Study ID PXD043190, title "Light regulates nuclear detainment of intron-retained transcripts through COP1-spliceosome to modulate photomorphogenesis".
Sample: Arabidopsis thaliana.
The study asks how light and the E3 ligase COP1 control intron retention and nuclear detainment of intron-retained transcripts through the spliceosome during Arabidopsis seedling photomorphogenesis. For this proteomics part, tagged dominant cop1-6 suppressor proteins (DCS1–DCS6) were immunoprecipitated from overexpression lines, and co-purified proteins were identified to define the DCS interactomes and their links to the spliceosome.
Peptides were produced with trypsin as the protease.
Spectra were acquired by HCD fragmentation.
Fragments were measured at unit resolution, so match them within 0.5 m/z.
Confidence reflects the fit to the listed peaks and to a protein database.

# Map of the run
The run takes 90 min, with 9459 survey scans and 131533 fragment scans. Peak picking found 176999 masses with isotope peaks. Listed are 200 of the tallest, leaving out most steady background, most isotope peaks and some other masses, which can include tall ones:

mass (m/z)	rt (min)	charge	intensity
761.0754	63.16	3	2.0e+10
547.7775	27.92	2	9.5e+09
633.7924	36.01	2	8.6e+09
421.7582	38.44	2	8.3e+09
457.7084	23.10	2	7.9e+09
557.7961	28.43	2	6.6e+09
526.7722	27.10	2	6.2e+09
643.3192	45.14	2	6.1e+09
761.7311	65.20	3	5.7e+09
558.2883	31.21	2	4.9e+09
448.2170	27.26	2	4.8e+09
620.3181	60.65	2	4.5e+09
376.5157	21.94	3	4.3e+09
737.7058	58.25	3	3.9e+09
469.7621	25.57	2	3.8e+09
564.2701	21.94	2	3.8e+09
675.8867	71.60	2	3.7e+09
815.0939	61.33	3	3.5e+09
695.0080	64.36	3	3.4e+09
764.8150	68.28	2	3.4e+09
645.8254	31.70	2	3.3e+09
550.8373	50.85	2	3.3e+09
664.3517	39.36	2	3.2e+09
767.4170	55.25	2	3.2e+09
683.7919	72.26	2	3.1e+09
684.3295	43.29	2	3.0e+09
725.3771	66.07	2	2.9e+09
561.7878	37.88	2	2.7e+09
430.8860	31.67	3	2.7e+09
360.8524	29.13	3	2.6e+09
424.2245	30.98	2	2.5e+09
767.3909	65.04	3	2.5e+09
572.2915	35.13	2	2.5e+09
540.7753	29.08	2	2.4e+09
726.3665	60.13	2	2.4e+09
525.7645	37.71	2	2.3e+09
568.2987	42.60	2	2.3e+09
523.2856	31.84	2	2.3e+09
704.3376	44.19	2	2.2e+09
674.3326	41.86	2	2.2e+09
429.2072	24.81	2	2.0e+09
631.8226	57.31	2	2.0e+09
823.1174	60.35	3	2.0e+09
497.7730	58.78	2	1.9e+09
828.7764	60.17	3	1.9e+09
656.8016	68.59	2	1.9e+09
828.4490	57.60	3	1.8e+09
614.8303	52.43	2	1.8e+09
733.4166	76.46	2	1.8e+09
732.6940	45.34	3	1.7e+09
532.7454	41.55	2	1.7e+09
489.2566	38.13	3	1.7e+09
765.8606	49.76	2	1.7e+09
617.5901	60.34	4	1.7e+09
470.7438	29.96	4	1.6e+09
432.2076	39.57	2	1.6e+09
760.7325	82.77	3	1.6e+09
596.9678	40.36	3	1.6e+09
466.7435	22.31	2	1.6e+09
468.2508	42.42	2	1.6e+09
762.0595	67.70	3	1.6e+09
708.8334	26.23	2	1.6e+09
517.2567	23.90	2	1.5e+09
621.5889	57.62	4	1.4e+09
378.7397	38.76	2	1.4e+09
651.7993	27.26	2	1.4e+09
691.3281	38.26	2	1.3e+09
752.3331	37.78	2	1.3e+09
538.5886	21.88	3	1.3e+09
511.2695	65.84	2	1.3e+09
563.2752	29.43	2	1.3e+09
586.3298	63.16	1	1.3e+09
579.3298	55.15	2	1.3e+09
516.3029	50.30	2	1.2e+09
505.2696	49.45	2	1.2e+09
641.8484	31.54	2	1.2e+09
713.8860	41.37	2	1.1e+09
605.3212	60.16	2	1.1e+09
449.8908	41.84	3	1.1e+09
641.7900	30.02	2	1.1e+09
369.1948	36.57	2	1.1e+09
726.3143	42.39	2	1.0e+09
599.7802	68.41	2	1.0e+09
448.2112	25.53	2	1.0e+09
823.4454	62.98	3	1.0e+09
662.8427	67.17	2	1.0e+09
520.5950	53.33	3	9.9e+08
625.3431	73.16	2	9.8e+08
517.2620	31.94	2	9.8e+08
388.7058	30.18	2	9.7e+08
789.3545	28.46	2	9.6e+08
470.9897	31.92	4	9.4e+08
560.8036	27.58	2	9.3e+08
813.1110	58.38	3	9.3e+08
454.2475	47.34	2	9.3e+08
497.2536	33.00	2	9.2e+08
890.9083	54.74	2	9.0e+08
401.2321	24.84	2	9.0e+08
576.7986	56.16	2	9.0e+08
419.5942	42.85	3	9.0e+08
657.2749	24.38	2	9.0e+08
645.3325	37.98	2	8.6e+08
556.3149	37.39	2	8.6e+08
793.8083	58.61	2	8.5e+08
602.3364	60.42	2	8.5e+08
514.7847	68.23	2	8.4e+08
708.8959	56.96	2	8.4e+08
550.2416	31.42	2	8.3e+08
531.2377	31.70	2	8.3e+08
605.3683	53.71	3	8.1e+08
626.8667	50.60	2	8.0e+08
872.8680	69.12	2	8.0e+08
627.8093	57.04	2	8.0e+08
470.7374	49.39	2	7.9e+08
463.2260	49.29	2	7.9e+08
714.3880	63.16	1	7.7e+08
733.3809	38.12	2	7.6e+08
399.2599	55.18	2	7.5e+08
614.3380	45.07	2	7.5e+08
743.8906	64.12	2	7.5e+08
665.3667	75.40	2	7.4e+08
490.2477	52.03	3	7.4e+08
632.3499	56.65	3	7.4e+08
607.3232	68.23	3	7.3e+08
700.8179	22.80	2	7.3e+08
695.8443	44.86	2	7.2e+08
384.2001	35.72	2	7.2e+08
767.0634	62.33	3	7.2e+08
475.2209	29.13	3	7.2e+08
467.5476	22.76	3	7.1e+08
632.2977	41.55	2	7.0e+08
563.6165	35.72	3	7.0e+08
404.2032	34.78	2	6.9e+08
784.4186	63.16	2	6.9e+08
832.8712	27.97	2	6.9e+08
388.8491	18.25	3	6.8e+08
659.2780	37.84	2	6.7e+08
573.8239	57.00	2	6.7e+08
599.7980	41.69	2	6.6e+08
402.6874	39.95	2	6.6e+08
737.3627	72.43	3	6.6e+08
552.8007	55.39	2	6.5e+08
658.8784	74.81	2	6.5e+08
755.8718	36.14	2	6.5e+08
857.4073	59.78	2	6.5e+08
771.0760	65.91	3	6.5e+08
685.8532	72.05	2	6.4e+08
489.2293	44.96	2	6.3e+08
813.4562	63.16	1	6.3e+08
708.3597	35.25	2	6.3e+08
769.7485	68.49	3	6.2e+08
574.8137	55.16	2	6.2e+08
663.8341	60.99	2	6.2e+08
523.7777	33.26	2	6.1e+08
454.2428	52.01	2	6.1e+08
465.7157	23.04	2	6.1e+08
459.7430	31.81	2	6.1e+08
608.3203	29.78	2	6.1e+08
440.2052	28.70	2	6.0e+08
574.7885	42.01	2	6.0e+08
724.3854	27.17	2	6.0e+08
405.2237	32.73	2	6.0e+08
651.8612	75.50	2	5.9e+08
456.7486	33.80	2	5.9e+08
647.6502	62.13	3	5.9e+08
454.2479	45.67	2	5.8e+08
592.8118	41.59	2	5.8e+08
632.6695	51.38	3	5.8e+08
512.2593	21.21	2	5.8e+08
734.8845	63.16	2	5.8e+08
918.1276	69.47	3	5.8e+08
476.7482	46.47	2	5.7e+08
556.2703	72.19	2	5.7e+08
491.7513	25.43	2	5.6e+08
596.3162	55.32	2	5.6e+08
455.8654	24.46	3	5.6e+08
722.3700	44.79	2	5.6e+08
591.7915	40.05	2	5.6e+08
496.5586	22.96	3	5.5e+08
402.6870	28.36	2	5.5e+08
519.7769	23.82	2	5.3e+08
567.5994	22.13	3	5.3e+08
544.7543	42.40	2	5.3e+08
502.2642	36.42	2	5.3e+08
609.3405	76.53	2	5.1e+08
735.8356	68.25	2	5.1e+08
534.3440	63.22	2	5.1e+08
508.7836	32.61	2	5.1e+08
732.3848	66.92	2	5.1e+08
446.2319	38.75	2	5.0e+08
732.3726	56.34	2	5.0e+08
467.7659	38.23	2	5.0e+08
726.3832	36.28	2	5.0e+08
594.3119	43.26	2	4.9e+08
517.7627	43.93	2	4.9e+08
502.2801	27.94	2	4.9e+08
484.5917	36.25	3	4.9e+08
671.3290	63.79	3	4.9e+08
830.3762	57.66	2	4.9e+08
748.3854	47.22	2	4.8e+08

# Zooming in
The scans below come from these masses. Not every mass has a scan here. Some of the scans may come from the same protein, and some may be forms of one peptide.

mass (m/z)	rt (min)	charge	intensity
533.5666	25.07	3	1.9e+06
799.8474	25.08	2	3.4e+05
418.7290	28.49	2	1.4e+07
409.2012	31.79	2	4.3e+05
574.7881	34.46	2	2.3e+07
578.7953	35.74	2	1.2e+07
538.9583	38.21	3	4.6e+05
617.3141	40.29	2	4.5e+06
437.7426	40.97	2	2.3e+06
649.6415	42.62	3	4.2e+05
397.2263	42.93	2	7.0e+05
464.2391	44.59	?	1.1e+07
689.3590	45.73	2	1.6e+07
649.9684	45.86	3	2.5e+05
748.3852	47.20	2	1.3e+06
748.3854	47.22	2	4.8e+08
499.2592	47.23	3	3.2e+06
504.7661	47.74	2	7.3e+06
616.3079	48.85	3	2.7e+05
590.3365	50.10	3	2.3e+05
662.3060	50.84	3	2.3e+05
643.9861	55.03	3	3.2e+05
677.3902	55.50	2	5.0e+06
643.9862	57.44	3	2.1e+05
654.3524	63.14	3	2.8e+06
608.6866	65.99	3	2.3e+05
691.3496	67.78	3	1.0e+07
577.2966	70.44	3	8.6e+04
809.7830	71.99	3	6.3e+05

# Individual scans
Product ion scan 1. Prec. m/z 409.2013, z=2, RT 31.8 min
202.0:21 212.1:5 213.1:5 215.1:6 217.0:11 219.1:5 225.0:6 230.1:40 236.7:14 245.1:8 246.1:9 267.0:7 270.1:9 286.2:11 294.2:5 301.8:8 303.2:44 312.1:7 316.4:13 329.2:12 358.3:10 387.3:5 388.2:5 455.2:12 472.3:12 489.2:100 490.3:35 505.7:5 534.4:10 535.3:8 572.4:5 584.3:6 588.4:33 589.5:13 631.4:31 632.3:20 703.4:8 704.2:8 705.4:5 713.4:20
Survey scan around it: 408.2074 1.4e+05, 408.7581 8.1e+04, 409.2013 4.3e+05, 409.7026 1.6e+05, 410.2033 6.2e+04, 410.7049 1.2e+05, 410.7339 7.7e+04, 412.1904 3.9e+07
Matched peaks:
| m/z | ion |
|---|---|
| 246.1 | y2 +AR |
| 303.2 | y3 +G |
| 489.2 | y4 +W |
| 245.1 | y4++ |
| 588.4 | y5 +V |
| 703.4 | y6 +D |
| 230.1 | b2 +ND |
| 329.2 | b3 +V |
| 472.3 | y4-NH3 |
| 212.1 | b2-H2O |
| 312.1 | b3-NH3 |
| 202.0 | a2 |
| 490.3 | y4 M+1 |
| 589.5 | y5 M+1 |
Match: NDVWGAR
Match confidence: 0.99
Other possibilities: n/a
From: Haloacid dehalogenase-like hydrolase (HAD) superfamily protein (At2g41250, Q9ZVB6)

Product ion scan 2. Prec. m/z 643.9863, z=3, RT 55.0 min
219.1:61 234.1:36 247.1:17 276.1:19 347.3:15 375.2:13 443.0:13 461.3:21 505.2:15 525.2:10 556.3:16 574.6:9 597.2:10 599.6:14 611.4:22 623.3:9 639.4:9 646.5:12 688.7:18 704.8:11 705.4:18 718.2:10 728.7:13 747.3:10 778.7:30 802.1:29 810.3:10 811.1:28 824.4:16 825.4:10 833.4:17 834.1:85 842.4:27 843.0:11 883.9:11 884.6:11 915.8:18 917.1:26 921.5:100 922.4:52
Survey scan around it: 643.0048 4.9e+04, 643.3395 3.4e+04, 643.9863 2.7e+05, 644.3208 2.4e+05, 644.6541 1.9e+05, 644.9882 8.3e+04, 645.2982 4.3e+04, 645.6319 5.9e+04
Matched peaks:
| m/z | ion |
|---|---|
| 234.1 | y2 +SK |
| 347.3 | y3 +I |
| 824.4 | y7 |
| 921.5 | y8 +P |
| 461.3 | y8++ |
| 525.2 | y9++ +K |
| 639.4 | y11++ +DL |
| 704.8 | y12++ +M |
| 778.7 | y13++ +M[+15.9949] |
| 842.4 | y14++ +Q |
| 247.1 | b2 +VF |
| 375.2 | b3 +Q |
| 597.2 | b10++ |
| 219.1 | a2 |
| 505.2 | b8++ or b4-NH3 |
| 825.4 | y7 M+1 |
| 922.4 | y8 M+1 |
Match: VFQM[+15.9949]MDLKPSDQFISK
Match confidence: 0.75
Other possibilities: VFQMM[+15.9949]DLKPSDQFISK, 0.20
From: ABC transporter B family member 26, chloroplastic (ABCB26, Q8RY46)

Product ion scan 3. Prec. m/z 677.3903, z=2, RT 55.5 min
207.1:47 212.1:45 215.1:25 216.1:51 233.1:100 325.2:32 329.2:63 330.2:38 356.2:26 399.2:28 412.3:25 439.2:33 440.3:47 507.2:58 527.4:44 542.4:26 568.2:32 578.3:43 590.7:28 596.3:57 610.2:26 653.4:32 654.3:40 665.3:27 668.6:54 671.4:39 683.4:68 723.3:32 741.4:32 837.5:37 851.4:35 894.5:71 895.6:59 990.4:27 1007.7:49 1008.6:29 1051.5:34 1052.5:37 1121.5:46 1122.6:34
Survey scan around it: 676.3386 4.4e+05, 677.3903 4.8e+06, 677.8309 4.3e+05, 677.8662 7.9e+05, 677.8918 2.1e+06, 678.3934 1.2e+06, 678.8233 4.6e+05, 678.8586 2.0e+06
Matched peaks:
| m/z | ion |
|---|---|
| 233.1 | y2 +TL |
| 671.4 | y6 |
| 596.3 | b6 |
| 683.4 | b7 +S |
| 894.5 | b9 +PN |
| 1007.7 | b10 +L |
| 1121.5 | b11 +N |
| 215.1 | y2-H2O |
| 578.3 | b6-H2O |
| 665.3 | b7-H2O |
| 990.4 | b10-NH3 |
| 668.6 | precursor-H2O++ |
| 1008.6 | b10 M+1 |
| 1122.6 | b11 M+1 |
Match: GVKPTLSPNLNTL
Match confidence: 0.90
Other possibilities: n/a
From: 7-hydroxymethyl chlorophyll a reductase, chloroplastic (HCAR, Q8GS60)

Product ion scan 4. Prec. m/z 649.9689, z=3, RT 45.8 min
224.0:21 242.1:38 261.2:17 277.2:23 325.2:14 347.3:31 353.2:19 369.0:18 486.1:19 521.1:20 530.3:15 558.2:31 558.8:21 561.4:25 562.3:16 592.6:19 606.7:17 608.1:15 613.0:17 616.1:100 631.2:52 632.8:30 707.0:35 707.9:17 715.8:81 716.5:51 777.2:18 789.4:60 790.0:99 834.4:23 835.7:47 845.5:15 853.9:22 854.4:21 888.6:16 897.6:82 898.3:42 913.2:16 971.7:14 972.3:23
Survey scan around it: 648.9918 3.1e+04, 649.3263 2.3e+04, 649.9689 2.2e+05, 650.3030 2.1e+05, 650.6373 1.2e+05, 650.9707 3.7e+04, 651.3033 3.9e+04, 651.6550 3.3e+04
Matched peaks:
| m/z | ion |
|---|---|
| 347.3 | y3 +SLK |
| 561.4 | y5 +TL |
| 834.4 | y8 +GTD |
| 971.7 | y9 +H |
| 486.1 | y9++ |
| 616.1 | y12++ +N[+0.9840]GS |
| 715.8 | y14++ +EA |
| 789.4 | y15++ +F |
| 853.9 | y16++ +E |
| 897.6 | y17++ +S |
| 631.2 | y18+++ +P |
| 242.1 | b3 +GPS |
| 888.6 | y17-H2O++ |
| 224.0 | b3-H2O |
| 353.2 | b4-H2O |
Match: GPSEFEAN[+0.9840]GSHGTDTLSLK
Match confidence: 0.85
Other possibilities: other, 0.15
From: hypothetical protein (AT9943_LOCUS22579, A0A7G2FHF4)

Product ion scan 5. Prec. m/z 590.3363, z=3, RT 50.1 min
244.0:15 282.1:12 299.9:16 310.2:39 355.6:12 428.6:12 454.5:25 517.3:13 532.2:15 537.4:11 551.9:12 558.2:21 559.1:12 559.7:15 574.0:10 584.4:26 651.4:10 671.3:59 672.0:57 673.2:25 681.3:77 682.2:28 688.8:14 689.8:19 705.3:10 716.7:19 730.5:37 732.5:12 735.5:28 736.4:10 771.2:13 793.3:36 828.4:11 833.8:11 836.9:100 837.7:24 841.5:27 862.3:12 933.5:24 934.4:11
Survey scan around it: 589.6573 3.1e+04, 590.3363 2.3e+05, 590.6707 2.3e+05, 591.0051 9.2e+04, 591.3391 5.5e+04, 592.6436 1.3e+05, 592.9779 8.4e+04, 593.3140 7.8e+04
Matched peaks:
| m/z | ion |
|---|---|
| 310.2 | y2 +YK |
| 862.3 | y7 |
| 671.3 | y11++ |
| 735.5 | y12++ +K |
| 793.3 | y13++ +D |
| 836.9 | y14++ +S |
| 299.9 | b3 +PSD |
| 559.7 | b10++ |
| 681.3 | b12++ +QD |
| 730.5 | b13++ +V |
| 282.1 | b3-H2O |
| 454.5 | b8++ or b12+++ |
| 584.4 | precursor-H2O+++ |
Match: PSDKPLRLPLQDVYK
Match confidence: 0.99
Other possibilities: n/a
From: Elongation factor 1-alpha 1 (A1, P0DH99)

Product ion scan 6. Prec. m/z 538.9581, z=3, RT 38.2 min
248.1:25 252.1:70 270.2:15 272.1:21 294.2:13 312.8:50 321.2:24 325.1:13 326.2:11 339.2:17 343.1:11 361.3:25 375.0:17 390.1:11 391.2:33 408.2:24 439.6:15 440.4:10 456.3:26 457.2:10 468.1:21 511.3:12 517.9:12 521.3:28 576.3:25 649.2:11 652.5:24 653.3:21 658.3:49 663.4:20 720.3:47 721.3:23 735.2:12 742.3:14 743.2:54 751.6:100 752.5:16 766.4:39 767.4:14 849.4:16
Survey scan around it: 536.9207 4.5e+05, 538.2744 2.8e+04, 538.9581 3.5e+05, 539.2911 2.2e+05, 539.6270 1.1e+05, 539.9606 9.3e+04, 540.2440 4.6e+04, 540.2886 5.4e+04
Matched peaks:
| m/z | ion |
|---|---|
| 248.1 | y2 +TK |
| 361.3 | y3 +I |
| 576.3 | y5 +SQ |
| 663.4 | y6 +S |
| 720.3 | y7 +G |
| 849.4 | y8 +E |
| 658.3 | y12++ |
| 751.6 | y13++ +W |
| 456.3 | b3 +LWR |
| 652.5 | b5 +PV |
| 766.4 | b6 +N |
| 735.2 | b13++ |
| 511.3 | b9-H2O++ |
| 272.1 | a2 |
| 457.2 | b3 M+1 |
| 721.3 | y7 M+1 |
| 767.4 | b6 M+1 |
Match: LWRPVNEGSSQITK
Match confidence: 0.99
Other possibilities: n/a
From: Uncharacterized TPR repeat-containing protein At1g05150 (At1g05150, O23052)

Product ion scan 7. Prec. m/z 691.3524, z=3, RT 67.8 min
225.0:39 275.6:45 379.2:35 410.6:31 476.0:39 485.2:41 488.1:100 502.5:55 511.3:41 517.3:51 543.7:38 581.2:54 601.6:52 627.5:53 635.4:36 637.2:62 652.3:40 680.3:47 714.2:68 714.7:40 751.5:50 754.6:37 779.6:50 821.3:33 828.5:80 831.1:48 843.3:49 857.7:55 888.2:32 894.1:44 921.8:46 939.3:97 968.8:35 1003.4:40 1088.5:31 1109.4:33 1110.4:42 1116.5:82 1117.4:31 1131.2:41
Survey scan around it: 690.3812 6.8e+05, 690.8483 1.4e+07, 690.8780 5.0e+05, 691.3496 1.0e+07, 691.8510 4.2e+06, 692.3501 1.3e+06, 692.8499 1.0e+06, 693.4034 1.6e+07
Matched peaks:
| m/z | ion |
|---|---|
| 488.1 | y4 |
| 601.6 | y5 +I |
| 714.2 | y6 +L |
| 828.5 | y7 +N |
| 1003.4 | b9 |
| 502.5 | b9++ |
| 1116.5 | b10 +L |
| 680.3 | b12++ +QN |
| 1117.4 | b10 M+1 |
Match: MDRIDSGLDLQNLIPSER
Match confidence: 0.90
Other possibilities: n/a
From: Ubiquinone biosynthesis protein (COQ9, F4IE14)

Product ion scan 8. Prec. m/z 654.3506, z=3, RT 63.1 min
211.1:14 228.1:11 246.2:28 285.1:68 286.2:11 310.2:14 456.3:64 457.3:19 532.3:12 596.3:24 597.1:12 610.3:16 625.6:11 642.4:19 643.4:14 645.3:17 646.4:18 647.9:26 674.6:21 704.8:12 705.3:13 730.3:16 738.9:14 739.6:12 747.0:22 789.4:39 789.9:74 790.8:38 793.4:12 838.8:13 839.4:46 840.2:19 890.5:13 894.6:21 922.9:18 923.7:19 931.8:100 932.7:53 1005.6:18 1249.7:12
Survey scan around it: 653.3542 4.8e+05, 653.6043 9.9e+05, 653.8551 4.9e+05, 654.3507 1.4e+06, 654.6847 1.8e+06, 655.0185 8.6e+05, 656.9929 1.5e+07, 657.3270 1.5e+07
Matched peaks:
| m/z | ion |
|---|---|
| 246.2 | y2 +VK |
| 456.3 | y4 +PI |
| 642.4 | y5 +W |
| 890.5 | y7 +TF |
| 1005.6 | y8 +D |
| 674.6 | y11++ +VDK |
| 738.9 | y12++ +E |
| 789.9 | y13++ +T |
| 839.4 | y14++ +V |
| 931.8 | y16++ +GQ |
| 285.1 | b3 +VGQ |
| 228.1 | y2-H2O |
| 596.3 | b6-H2O |
| 457.3 | y4 M+1 |
Match: VGQVTEVDKDTFWPIVK
Match confidence: 0.99
Other possibilities: n/a
From: Thioredoxin F2, chloroplastic (At5g16400, Q9XFH9) (or a close relative)

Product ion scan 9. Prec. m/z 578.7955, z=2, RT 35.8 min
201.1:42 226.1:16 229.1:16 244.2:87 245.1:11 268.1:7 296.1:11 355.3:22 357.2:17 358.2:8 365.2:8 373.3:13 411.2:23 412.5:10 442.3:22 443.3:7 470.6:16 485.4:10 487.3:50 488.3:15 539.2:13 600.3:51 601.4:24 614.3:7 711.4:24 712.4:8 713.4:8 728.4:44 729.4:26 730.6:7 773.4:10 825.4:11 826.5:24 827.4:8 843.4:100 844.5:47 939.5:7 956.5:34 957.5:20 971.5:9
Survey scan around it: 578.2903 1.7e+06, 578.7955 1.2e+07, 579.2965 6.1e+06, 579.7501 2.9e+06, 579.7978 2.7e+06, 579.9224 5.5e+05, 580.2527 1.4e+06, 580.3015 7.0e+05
Matched peaks:
| m/z | ion |
|---|---|
| 244.2 | y2 +PK |
| 373.3 | y3 +E |
| 487.3 | y4 +N |
| 600.3 | y5 +I |
| 728.4 | y6 +Q |
| 365.2 | y6++ |
| 843.4 | y7 +D |
| 956.5 | y8 +L |
| 201.1 | b2 +EA |
| 226.1 | y2-H2O |
| 355.3 | y3-H2O |
| 711.4 | y6-NH3 |
| 825.4 | y7-H2O |
| 826.5 | y7-NH3 |
| 939.5 | y8-NH3 |
| 296.1 | b3-H2O |
| 411.2 | b4-H2O |
| 539.2 | b5-H2O |
| 488.3 | y4 M+1 |
| 601.4 | y5 M+1 |
| 712.4 | y6-NH3 M+1 |
| 729.4 | y6 M+1 |
| 827.4 | y7-NH3 M+1 |
| 844.5 | y7 M+1 |
| 957.5 | y8 M+1 |
Match: EALDQINEPK
Match confidence: 0.99
Other possibilities: n/a
From: Elongation factor 1-alpha 1 (A1, P0DH99)

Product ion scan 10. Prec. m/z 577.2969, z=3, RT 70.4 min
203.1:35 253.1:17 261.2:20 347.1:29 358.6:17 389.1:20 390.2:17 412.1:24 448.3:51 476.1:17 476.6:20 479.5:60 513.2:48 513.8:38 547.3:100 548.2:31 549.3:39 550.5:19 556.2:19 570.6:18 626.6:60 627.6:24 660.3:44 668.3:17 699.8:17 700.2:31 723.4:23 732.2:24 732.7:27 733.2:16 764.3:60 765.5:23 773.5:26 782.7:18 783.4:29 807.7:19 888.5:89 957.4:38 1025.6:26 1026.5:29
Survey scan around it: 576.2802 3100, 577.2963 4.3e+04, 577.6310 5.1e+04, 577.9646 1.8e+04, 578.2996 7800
Matched peaks:
| m/z | ion |
|---|---|
| 347.1 | y3 +TAR |
| 476.1 | y4 +E |
| 547.3 | y5 +A |
| 660.3 | y6 +L |
| 773.5 | y7 +L |
| 888.5 | y8 +D |
| 1025.6 | y9 +H |
| 513.2 | y9++ |
| 626.6 | y11++ +LI |
| 700.2 | y12++ +M[+15.9949] |
| 764.3 | y13++ +E |
| 203.1 | b2 +TT |
| 957.4 | b8 |
| 479.5 | b8++ |
| 548.2 | y5 M+1 |
Match: TTEM[+15.9949]LIHDLLAETAR
Match confidence: 0.99
Other possibilities: n/a
From: OBP32pep, putative (DUF220) (JASSY, F4I5G3)

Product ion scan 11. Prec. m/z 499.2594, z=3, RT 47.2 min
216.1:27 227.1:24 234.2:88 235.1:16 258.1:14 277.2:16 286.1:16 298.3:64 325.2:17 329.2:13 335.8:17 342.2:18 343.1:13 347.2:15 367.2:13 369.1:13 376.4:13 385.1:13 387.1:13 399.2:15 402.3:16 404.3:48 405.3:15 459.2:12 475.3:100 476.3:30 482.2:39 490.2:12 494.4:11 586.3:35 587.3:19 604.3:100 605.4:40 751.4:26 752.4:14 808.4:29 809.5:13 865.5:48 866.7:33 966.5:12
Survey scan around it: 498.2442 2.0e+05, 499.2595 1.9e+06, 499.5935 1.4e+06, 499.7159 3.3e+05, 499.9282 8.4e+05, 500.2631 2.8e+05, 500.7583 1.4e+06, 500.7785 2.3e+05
Matched peaks:
| m/z | ion |
|---|---|
| 234.2 | y2 +SK |
| 347.2 | y3 +I |
| 404.3 | y4 +G |
| 475.3 | y5 +A |
| 604.3 | y6 +E |
| 751.4 | y7 +F |
| 376.4 | y7++ |
| 808.4 | y8 +G |
| 865.5 | y9 +G |
| 966.5 | y10 +T |
| 227.1 | b2 +II |
| 342.2 | b3 +D |
| 216.1 | y2-H2O |
| 329.2 | y3-H2O |
| 586.3 | y6-H2O |
| 367.2 | y7-H2O++ |
| 335.8 | b7-H2O++ |
| 405.3 | y4 M+1 |
| 476.3 | y5 M+1 |
| 605.4 | y6 M+1 |
| 752.4 | y7 M+1 |
| 809.5 | y8 M+1 |
Match: IIDSTTGGFEAGISK
Match confidence: 0.99
Other possibilities: n/a
From: Elongation factor 1-alpha 1 (A1, P0DH99)

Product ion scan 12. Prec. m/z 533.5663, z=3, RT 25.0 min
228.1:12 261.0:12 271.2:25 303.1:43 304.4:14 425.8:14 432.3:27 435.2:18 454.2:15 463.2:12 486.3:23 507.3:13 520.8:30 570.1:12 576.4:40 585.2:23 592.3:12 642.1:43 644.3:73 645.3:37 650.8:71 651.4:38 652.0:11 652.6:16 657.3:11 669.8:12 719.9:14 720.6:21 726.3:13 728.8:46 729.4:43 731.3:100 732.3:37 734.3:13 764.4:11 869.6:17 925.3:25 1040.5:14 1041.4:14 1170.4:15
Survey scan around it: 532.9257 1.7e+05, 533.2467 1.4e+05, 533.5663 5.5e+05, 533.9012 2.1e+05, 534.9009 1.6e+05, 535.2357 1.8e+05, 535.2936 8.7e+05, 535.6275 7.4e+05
Matched peaks:
| m/z | ion |
|---|---|
| 303.1 | y2 +QR |
| 432.3 | y3 +E |
| 644.3 | y5 +PD |
| 925.3 | y8 +GHS |
| 463.2 | y8++ |
| 1040.5 | y9 +D |
| 520.8 | y9++ |
| 585.2 | y10++ +E |
| 650.8 | y11++ +M |
| 728.8 | y13++ +GV |
| 486.3 | y13+++ |
| 764.4 | y14++ +A |
| 454.2 | y8-H2O++ |
| 576.4 | y10-H2O++ |
| 719.9 | y13-H2O++ |
| 271.2 | a4 |
| 425.8 | b9-H2O++ or y7-H2O++ |
| 731.3 | y6 or b8 |
| 645.3 | y5 M+1 |
Match: AAGVMEDGHSPDEQR
Match confidence: 0.99
Other possibilities: n/a
From: OBP32pep, putative (DUF220) (JASSY, F4I5G3)

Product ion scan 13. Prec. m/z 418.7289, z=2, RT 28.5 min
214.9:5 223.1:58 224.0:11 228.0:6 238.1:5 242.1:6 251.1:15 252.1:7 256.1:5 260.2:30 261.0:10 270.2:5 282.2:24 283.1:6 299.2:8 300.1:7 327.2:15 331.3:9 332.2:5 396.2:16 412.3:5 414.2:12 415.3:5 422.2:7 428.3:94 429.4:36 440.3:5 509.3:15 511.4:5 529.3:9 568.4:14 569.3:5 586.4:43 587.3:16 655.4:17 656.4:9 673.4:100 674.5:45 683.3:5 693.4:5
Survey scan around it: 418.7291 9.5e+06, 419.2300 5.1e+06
Matched peaks:
| m/z | ion |
|---|---|
| 260.2 | y2 +LK |
| 331.3 | y3 +A |
| 428.3 | y4 +P |
| 529.3 | y5 +T |
| 586.4 | y6 +G |
| 673.4 | y7 +S |
| 251.1 | b2 +YS |
| 242.1 | y2-H2O |
| 511.4 | y5-H2O |
| 568.4 | y6-H2O |
| 655.4 | y7-H2O |
| 223.1 | a2 |
| 429.4 | y4 M+1 |
| 587.3 | y6 M+1 |
| 674.5 | y7 M+1 |
Match: YSGTPALK
Match confidence: 0.99
Other possibilities: n/a
From: Phosphoinositide phosphatase SAC7 (SAC7, Q9C5G5) (or a close relative)

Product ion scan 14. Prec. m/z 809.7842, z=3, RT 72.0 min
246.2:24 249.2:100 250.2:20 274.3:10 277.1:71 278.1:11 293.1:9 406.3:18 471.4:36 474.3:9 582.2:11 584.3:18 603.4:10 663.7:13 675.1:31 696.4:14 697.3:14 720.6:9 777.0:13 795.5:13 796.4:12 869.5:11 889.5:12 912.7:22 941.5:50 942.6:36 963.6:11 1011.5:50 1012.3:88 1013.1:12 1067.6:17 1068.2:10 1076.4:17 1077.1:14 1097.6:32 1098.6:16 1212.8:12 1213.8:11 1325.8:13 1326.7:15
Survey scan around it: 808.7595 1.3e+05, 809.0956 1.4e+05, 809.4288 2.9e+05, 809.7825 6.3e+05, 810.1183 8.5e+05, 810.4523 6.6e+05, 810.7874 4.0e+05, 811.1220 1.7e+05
Matched peaks:
| m/z | ion |
|---|---|
| 246.2 | y2 +VK |
| 474.3 | y4 +LD |
| 603.4 | y5 +E |
| 941.5 | y8 +PLK |
| 471.4 | y8++ |
| 1097.6 | y10 +GV |
| 1212.8 | y11 +D |
| 1325.8 | y12 +L |
| 663.7 | y12++ |
| 777.0 | y14++ +IL |
| 869.5 | y16++ +GQ |
| 912.7 | y17++ +S |
| 1011.5 | y19++ +PT |
| 675.1 | y19+++ |
| 1076.4 | y20++ +E |
| 277.1 | b2 +LY |
| 406.3 | b3 +E |
| 249.2 | a2 |
| 1067.6 | y20-NH3++ or y20-H2O++ |
| 942.6 | y8 M+1 |
| 1098.6 | y10 M+1 |
| 1213.8 | y11 M+1 |
Match: LYEPTSGQILLDGVPLKELDVK
Match confidence: 0.99
Other possibilities: n/a
From: ABC transporter B family member 26, chloroplastic (ABCB26, Q8RY46)

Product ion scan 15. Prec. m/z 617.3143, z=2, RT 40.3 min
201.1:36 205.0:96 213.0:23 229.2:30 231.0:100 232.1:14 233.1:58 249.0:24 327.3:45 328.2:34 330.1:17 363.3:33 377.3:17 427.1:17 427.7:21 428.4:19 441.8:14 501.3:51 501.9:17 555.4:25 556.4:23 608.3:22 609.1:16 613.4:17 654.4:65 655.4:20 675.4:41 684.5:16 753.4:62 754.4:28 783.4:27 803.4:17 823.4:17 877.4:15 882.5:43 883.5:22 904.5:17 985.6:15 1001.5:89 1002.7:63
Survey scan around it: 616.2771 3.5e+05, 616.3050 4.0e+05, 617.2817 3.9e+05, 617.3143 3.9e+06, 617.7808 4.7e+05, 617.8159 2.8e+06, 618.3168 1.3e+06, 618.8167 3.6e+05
Matched peaks:
| m/z | ion |
|---|---|
| 249.0 | y2 +ET |
| 675.4 | y6 |
| 803.4 | y7 +K |
| 904.5 | y8 +T |
| 1001.5 | y9 +P |
| 501.3 | y9++ |
| 233.1 | b2 +MT |
| 330.1 | b3 +P |
| 985.6 | b9 |
| 205.0 | a2 |
| 608.3 | precursor-H2O++ |
Match: MTPTKPMVVET
Match confidence: 0.99
Other possibilities: n/a
From: Elongation factor 1-alpha 1 (A1, P0DH99)

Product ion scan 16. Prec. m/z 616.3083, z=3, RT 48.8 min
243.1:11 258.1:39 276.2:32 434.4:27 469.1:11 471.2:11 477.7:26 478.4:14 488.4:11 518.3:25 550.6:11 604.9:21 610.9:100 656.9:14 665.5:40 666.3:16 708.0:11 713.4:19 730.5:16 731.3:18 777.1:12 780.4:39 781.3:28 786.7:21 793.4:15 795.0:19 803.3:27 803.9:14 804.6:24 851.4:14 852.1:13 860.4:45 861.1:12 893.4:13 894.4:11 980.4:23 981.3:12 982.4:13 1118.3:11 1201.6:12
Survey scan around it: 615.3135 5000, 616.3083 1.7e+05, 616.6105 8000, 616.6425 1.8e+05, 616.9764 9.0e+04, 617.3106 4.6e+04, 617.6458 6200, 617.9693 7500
Matched peaks:
| m/z | ion |
|---|---|
| 276.2 | y2 +EK |
| 518.3 | y4 +LE |
| 780.4 | y6 +FD |
| 893.4 | y7 +L |
| 980.4 | y8 +S |
| 803.3 | y13++ |
| 860.4 | y14++ +L |
| 434.4 | b7++ |
| 477.7 | b8++ +S |
| 665.5 | b11++ +LFD |
| 786.7 | b13++ +LE |
| 258.1 | y2-H2O |
| 981.3 | y8 M+1 |
Match: KLEETEHSLFDLEEK
Match confidence: 0.99
Other possibilities: n/a
From: Kinesin-like protein KIN-5D (KIN5D, Q9LZU5)

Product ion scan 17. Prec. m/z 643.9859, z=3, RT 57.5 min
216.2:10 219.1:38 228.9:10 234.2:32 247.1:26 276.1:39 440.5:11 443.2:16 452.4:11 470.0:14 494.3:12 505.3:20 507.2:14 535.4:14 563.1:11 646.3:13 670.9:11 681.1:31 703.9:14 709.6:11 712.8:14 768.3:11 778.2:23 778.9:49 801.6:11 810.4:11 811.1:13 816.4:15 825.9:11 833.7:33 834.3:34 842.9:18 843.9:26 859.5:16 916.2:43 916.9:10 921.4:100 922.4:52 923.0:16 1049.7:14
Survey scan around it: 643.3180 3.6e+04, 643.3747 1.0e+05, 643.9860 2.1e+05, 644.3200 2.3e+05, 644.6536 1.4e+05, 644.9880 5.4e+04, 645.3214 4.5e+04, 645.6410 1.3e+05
Matched peaks:
| m/z | ion |
|---|---|
| 234.2 | y2 +SK |
| 494.3 | y4 +FI |
| 921.4 | y8 |
| 1049.7 | y9 +K |
| 712.8 | y12++ +M[+15.9949]DL |
| 778.2 | y13++ +M |
| 842.9 | y14++ +Q |
| 916.2 | y15++ +F |
| 247.1 | b2 +VF |
| 768.3 | b6 |
| 505.3 | b8++ +LK |
| 216.2 | y2-H2O |
| 452.4 | y8-H2O++ |
| 703.9 | y12-H2O++ |
| 219.1 | a2 |
| 922.4 | y8 M+1 |
Match: VFQMM[+15.9949]DLKPSDQFISK
Match confidence: 0.90
Other possibilities: VFQM[+15.9949]MDLKPSDQFISK, 0.10
From: ABC transporter B family member 26, chloroplastic (ABCB26, Q8RY46)

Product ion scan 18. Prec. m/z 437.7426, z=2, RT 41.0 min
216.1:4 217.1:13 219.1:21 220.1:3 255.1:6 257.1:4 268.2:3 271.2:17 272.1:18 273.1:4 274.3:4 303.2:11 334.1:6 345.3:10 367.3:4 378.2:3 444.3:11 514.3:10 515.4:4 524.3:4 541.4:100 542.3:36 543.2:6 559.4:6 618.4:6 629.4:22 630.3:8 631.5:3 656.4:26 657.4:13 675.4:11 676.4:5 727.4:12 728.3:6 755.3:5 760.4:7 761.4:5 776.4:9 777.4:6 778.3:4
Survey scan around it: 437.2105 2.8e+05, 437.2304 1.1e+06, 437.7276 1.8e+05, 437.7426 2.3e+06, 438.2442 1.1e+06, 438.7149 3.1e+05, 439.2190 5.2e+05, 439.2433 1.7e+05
Matched peaks:
| m/z | ion |
|---|---|
| 274.3 | y2 +VR |
| 345.3 | y3 +A |
| 444.3 | y4 +V |
| 541.4 | y5 +P |
| 271.2 | y5++ |
| 656.4 | y6 +D |
| 727.4 | y7 +A |
| 219.1 | b2 +FA |
| 334.1 | b3 +D |
| 257.1 | y2-NH3 |
| 524.3 | y5-NH3 |
| 542.3 | y5 M+1 |
| 657.4 | y6 M+1 |
| 728.3 | y7 M+1 |
Match: FADPVAVR
Match confidence: 0.99
Other possibilities: n/a
From: SH3 domain-containing protein (TASH3, F4IL68)

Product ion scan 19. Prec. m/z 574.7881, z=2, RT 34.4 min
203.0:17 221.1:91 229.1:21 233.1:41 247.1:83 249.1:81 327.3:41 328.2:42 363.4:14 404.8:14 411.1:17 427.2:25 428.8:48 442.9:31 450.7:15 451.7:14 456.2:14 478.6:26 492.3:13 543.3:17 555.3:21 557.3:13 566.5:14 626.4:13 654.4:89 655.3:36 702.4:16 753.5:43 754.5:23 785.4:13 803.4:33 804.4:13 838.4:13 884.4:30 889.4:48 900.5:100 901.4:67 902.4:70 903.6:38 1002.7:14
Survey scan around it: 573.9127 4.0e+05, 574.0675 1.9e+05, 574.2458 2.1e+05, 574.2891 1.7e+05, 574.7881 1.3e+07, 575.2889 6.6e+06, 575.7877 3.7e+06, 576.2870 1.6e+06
Matched peaks:
| m/z | ion |
|---|---|
| 247.1 | y2 +VE |
| 702.4 | y6 |
| 803.4 | y7 +T |
| 900.5 | y8 +P |
| 450.7 | y8++ |
| 249.1 | b2 +M[+15.9949]T |
| 902.4 | b8 |
| 229.1 | y2-H2O |
| 557.3 | b5-H2O |
| 884.4 | b8-H2O |
| 221.1 | a2 |
| 328.2 | b3-H2O or y3-H2O |
| 492.3 | y9-H2O++ or b9-H2O++ |
| 785.4 | b7-H2O or y7-H2O |
| 804.4 | y7 M+1 |
| 901.4 | y8 M+1 |
| 903.6 | b8 M+1 |
Match: M[+15.9949]TPTKPMVVE
Match confidence: 0.70
Other possibilities: other, 0.30
From: Elongation factor 1-alpha 1 (A1, P0DH99), if the peptide is right

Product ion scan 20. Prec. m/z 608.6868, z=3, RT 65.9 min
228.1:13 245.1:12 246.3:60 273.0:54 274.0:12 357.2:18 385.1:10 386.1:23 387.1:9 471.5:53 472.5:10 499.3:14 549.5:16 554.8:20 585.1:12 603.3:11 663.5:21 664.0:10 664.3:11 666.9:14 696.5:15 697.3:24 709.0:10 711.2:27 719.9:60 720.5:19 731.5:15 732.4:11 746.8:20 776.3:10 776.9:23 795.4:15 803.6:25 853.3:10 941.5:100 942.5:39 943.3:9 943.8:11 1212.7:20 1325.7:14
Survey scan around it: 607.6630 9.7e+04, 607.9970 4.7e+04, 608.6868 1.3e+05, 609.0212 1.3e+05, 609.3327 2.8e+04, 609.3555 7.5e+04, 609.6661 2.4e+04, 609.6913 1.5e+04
Compared with scan 14, the neutral mass is about 603.29 Da lighter. Recurring here: that scan's y2, y5, y8, y8++, y11, y12, y12++ and y14++.
Matched peaks:
| m/z | ion |
|---|---|
| 246.3 | y2 +VK |
| 603.3 | y5 +ELD |
| 731.5 | y6 +K |
| 941.5 | y8 +PL |
| 471.5 | y8++ |
| 549.5 | y10++ +GV |
| 1212.7 | y11 +D |
| 1325.7 | y12 +L |
| 663.5 | y12++ |
| 719.9 | y13++ +L |
| 776.9 | y14++ +I |
| 273.0 | b3 +SGQ |
| 386.1 | b4 +I |
| 499.3 | b5 +L |
| 666.9 | b13-H2O++ |
| 245.1 | a3 |
| 942.5 | y8 M+1 |
Match: SGQILLDGVPLKELDVK
Match confidence: 0.99
Other possibilities: n/a
From: ABC transporter B family member 26, chloroplastic (ABCB26, Q8RY46)

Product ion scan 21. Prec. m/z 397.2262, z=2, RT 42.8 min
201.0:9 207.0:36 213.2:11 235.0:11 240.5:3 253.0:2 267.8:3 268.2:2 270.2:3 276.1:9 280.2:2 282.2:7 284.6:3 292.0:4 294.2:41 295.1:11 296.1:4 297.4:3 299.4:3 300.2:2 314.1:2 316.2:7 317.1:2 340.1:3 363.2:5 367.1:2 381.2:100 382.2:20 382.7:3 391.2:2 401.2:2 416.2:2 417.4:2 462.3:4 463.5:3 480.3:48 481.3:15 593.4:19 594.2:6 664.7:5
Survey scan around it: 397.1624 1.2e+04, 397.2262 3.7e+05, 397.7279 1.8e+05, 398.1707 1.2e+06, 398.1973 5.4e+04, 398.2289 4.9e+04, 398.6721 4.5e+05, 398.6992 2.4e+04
Matched peaks:
| m/z | ion |
|---|---|
| 294.2 | y2 +FK |
| 381.2 | y3 +S |
| 480.3 | y4 +V |
| 593.4 | y5 +L |
| 201.0 | b2 +EA |
| 314.1 | b3 +L |
| 363.2 | y3-H2O |
| 462.3 | y4-H2O |
| 382.2 | y3 M+1 |
| 481.3 | y4 M+1 |
| 594.2 | y5 M+1 |
Match: EALVSFK
Match confidence: 0.99
Other possibilities: n/a
From: Uncharacterized TPR repeat-containing protein At1g05150 (At1g05150, O23052) (or a close relative)

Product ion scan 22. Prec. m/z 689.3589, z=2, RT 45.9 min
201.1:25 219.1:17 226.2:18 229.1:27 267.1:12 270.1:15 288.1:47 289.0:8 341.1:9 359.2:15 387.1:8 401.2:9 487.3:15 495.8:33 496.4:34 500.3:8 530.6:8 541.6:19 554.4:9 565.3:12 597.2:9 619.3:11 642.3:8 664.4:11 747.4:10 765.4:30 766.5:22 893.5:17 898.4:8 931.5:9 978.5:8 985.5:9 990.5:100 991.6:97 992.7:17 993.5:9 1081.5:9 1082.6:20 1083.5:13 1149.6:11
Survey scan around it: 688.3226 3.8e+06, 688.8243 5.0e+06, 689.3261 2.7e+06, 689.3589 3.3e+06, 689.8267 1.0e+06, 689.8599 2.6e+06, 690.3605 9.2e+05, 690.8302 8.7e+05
Matched peaks:
| m/z | ion |
|---|---|
| 219.1 | y2 +VT |
| 619.3 | y6 |
| 747.4 | y7 +K |
| 496.4 | y9++ +MI |
| 1149.6 | y11 +TG |
| 229.1 | b2 +VE |
| 387.1 | b4 +TG |
| 530.6 | b10++ |
| 487.3 | y9-H2O++ |
| 500.3 | b5-H2O |
| 359.2 | a4 |
| 201.1 | a2 or y2-H2O |
Match: VETGMIKPGM[+15.9949]VVT
Match confidence: 0.95
Other possibilities: n/a
From: Elongation factor 1-alpha 1 (A1, P0DH99)

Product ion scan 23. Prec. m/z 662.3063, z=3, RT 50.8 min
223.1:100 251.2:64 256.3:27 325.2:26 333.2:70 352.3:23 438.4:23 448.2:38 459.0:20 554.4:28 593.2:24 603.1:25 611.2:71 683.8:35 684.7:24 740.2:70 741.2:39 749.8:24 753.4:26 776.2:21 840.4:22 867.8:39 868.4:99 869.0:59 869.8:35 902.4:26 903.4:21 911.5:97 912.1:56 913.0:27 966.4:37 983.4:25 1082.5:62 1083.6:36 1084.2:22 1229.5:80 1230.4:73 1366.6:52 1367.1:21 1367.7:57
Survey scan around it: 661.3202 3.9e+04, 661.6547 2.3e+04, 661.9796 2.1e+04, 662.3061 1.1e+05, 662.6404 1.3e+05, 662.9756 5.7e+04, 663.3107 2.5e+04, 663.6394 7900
Matched peaks:
| m/z | ion |
|---|---|
| 333.2 | y3 +TGR |
| 448.2 | y4 +D |
| 611.2 | y5 +Y |
| 983.4 | y8 +NEE |
| 1082.5 | y9 +V |
| 1229.5 | y10 +F |
| 1366.6 | y11 +H |
| 683.8 | y11++ |
| 867.8 | y15++ |
| 911.5 | y16++ +S |
| 251.2 | b2 +YS |
| 593.2 | y5-H2O |
| 902.4 | y16-H2O++ |
| 223.1 | a2 |
| 740.2 | y6 or y12++ |
| 1083.6 | y9 M+1 |
| 1230.4 | y10 M+1 |
Match: YSGPTIHFVNEEYDTGR
Match confidence: 0.99
Other possibilities: n/a
From: Phosphoribosylglycinamide formyltransferase, chloroplastic (PUR3, P52422)

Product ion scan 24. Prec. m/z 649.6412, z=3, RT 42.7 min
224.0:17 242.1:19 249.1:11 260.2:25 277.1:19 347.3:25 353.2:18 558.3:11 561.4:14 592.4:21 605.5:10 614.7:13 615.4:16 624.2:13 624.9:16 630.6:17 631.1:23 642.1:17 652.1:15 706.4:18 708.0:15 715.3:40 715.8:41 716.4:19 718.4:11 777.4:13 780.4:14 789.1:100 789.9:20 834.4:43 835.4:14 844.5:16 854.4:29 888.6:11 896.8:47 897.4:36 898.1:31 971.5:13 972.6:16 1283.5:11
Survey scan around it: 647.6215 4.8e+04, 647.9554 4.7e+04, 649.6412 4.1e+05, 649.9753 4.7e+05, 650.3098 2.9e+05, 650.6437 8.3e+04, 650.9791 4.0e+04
Compared with scan 4, the neutral mass is about 0.98 Da lighter. Recurring here: scan 4's b3, y3, y5, y8, y9, y14++ and y15++.
Matched peaks:
| m/z | ion |
|---|---|
| 260.2 | y2 +LK |
| 347.3 | y3 +S |
| 561.4 | y5 +TL |
| 777.4 | y7 +TD |
| 834.4 | y8 +G |
| 971.5 | y9 +H |
| 558.3 | y11++ +GS |
| 615.4 | y12++ +N |
| 715.8 | y14++ +EA |
| 789.1 | y15++ +F |
| 896.8 | y17++ +SE |
| 242.1 | b3 +GPS |
| 718.4 | b7 |
| 706.4 | y14-H2O++ |
| 224.0 | b3-H2O |
| 353.2 | b4-H2O |
| 844.5 | b17++ or y16-H2O++ |
| 835.4 | y8 M+1 |
Match: GPSEFEANGSHGTDTLSLK
Match confidence: 0.99
Other possibilities: n/a
From: hypothetical protein (AT9943_LOCUS22579, A0A7G2FHF4)

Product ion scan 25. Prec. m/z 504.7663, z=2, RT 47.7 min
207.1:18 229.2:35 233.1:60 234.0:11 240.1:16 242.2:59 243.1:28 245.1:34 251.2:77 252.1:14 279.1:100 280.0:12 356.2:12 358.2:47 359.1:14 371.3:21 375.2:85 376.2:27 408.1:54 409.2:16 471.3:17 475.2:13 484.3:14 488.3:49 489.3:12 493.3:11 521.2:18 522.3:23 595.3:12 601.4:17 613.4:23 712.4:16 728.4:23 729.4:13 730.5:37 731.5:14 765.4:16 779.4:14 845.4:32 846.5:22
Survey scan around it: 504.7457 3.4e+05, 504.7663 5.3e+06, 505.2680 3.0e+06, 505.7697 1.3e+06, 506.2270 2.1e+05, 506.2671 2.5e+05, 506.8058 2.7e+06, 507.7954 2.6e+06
Matched peaks:
| m/z | ion |
|---|---|
| 375.2 | y3 +KEV |
| 488.3 | y4 +I |
| 245.1 | y4++ |
| 601.4 | y5 +I |
| 730.5 | y6 +E |
| 845.4 | y7 +D |
| 279.1 | b2 +YD |
| 408.1 | b3 +E |
| 521.2 | b4 +I |
| 229.2 | y2-H2O |
| 358.2 | y3-NH3 |
| 471.3 | y4-NH3 |
| 712.4 | y6-H2O |
| 251.2 | a2 |
| 359.1 | y3-NH3 M+1 |
| 376.2 | y3 M+1 |
| 409.2 | b3 M+1 |
| 489.3 | y4 M+1 |
| 731.5 | y6 M+1 |
| 846.5 | y7 M+1 |
Match: YDEIIKEV
Match confidence: 0.99
Other possibilities: n/a
From: Elongation factor 1-alpha 1 (A1, P0DH99)

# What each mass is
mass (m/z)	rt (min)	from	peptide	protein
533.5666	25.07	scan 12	AAGVMEDGHSPDEQR	JASSY
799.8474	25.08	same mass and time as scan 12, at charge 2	AAGVMEDGHSPDEQR	JASSY
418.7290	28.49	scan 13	YSGTPALK	SAC7 (or a close relative)
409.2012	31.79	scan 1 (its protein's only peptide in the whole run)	NDVWGAR	Haloacid dehalogenase-like hydrolase (HAD) superfamily protein (Q9ZVB6) (rests on one peptide)
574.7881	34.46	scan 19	M[+15.9949]TPTKPMVVE (uncertain)	A1, if the peptide is right
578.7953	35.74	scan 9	EALDQINEPK	A1
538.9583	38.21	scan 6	LWRPVNEGSSQITK	At1g05150
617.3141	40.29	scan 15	MTPTKPMVVET	A1
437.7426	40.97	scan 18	FADPVAVR	TASH3
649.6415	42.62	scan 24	GPSEFEANGSHGTDTLSLK	hypothetical protein (A0A7G2FHF4)
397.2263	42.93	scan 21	EALVSFK	At1g05150 (or a close relative)
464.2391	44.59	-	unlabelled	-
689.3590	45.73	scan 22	VETGMIKPGM[+15.9949]VVT	A1
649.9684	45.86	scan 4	GPSEFEAN[+0.9840]GSHGTDTLSLK	hypothetical protein (A0A7G2FHF4)
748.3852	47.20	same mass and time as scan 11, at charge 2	IIDSTTGGFEAGISK	A1
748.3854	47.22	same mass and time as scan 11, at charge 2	IIDSTTGGFEAGISK	A1
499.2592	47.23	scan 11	IIDSTTGGFEAGISK	A1
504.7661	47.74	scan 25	YDEIIKEV	A1
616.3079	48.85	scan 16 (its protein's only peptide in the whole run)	KLEETEHSLFDLEEK	KIN5D (rests on one peptide)
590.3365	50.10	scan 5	PSDKPLRLPLQDVYK	A1
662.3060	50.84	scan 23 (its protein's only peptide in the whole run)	YSGPTIHFVNEEYDTGR	PUR3 (rests on one peptide)
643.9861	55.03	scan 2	VFQM[+15.9949]MDLKPSDQFISK (site uncertain)	ABCB26
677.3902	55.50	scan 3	GVKPTLSPNLNTL	HCAR
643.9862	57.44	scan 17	VFQMM[+15.9949]DLKPSDQFISK (site uncertain)	ABCB26
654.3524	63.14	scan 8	VGQVTEVDKDTFWPIVK	At5g16400 (or a close relative)
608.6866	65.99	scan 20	SGQILLDGVPLKELDVK	ABCB26
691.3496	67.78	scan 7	MDRIDSGLDLQNLIPSER	COQ9
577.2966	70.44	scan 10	TTEM[+15.9949]LIHDLLAETAR	JASSY
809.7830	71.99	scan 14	LYEPTSGQILLDGVPLKELDVK	ABCB26

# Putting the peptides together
- Scans 2, 14, 17 and 20: 3 peptides of ABC transporter B family member 26, chloroplastic (ABCB26, Q8RY46). These scans cover residues 429-444 and 506-527 of its 700 residues.
- Scans 5, 9, 11, 15, 22 and 25: 6 peptides of Elongation factor 1-alpha 1 (A1, P0DH99). These scans cover residues 115-129, 167-174, 218-227, 229-243, 255-267 and 392-402 of its 449 residues. Scan 19 may belong here too.
- Scans 6 and 21: 2 peptides of Uncharacterized TPR repeat-containing protein At1g05150 (At1g05150, O23052). These scans cover residues 252-258 and 649-662 of its 808 residues. 1 of the peptides could also come from a close relative.
- Scans 10 and 12: 2 peptides of OBP32pep, putative (DUF220) (JASSY, F4I5G3). These scans cover residues 281-295 and 298-312 of its 338 residues.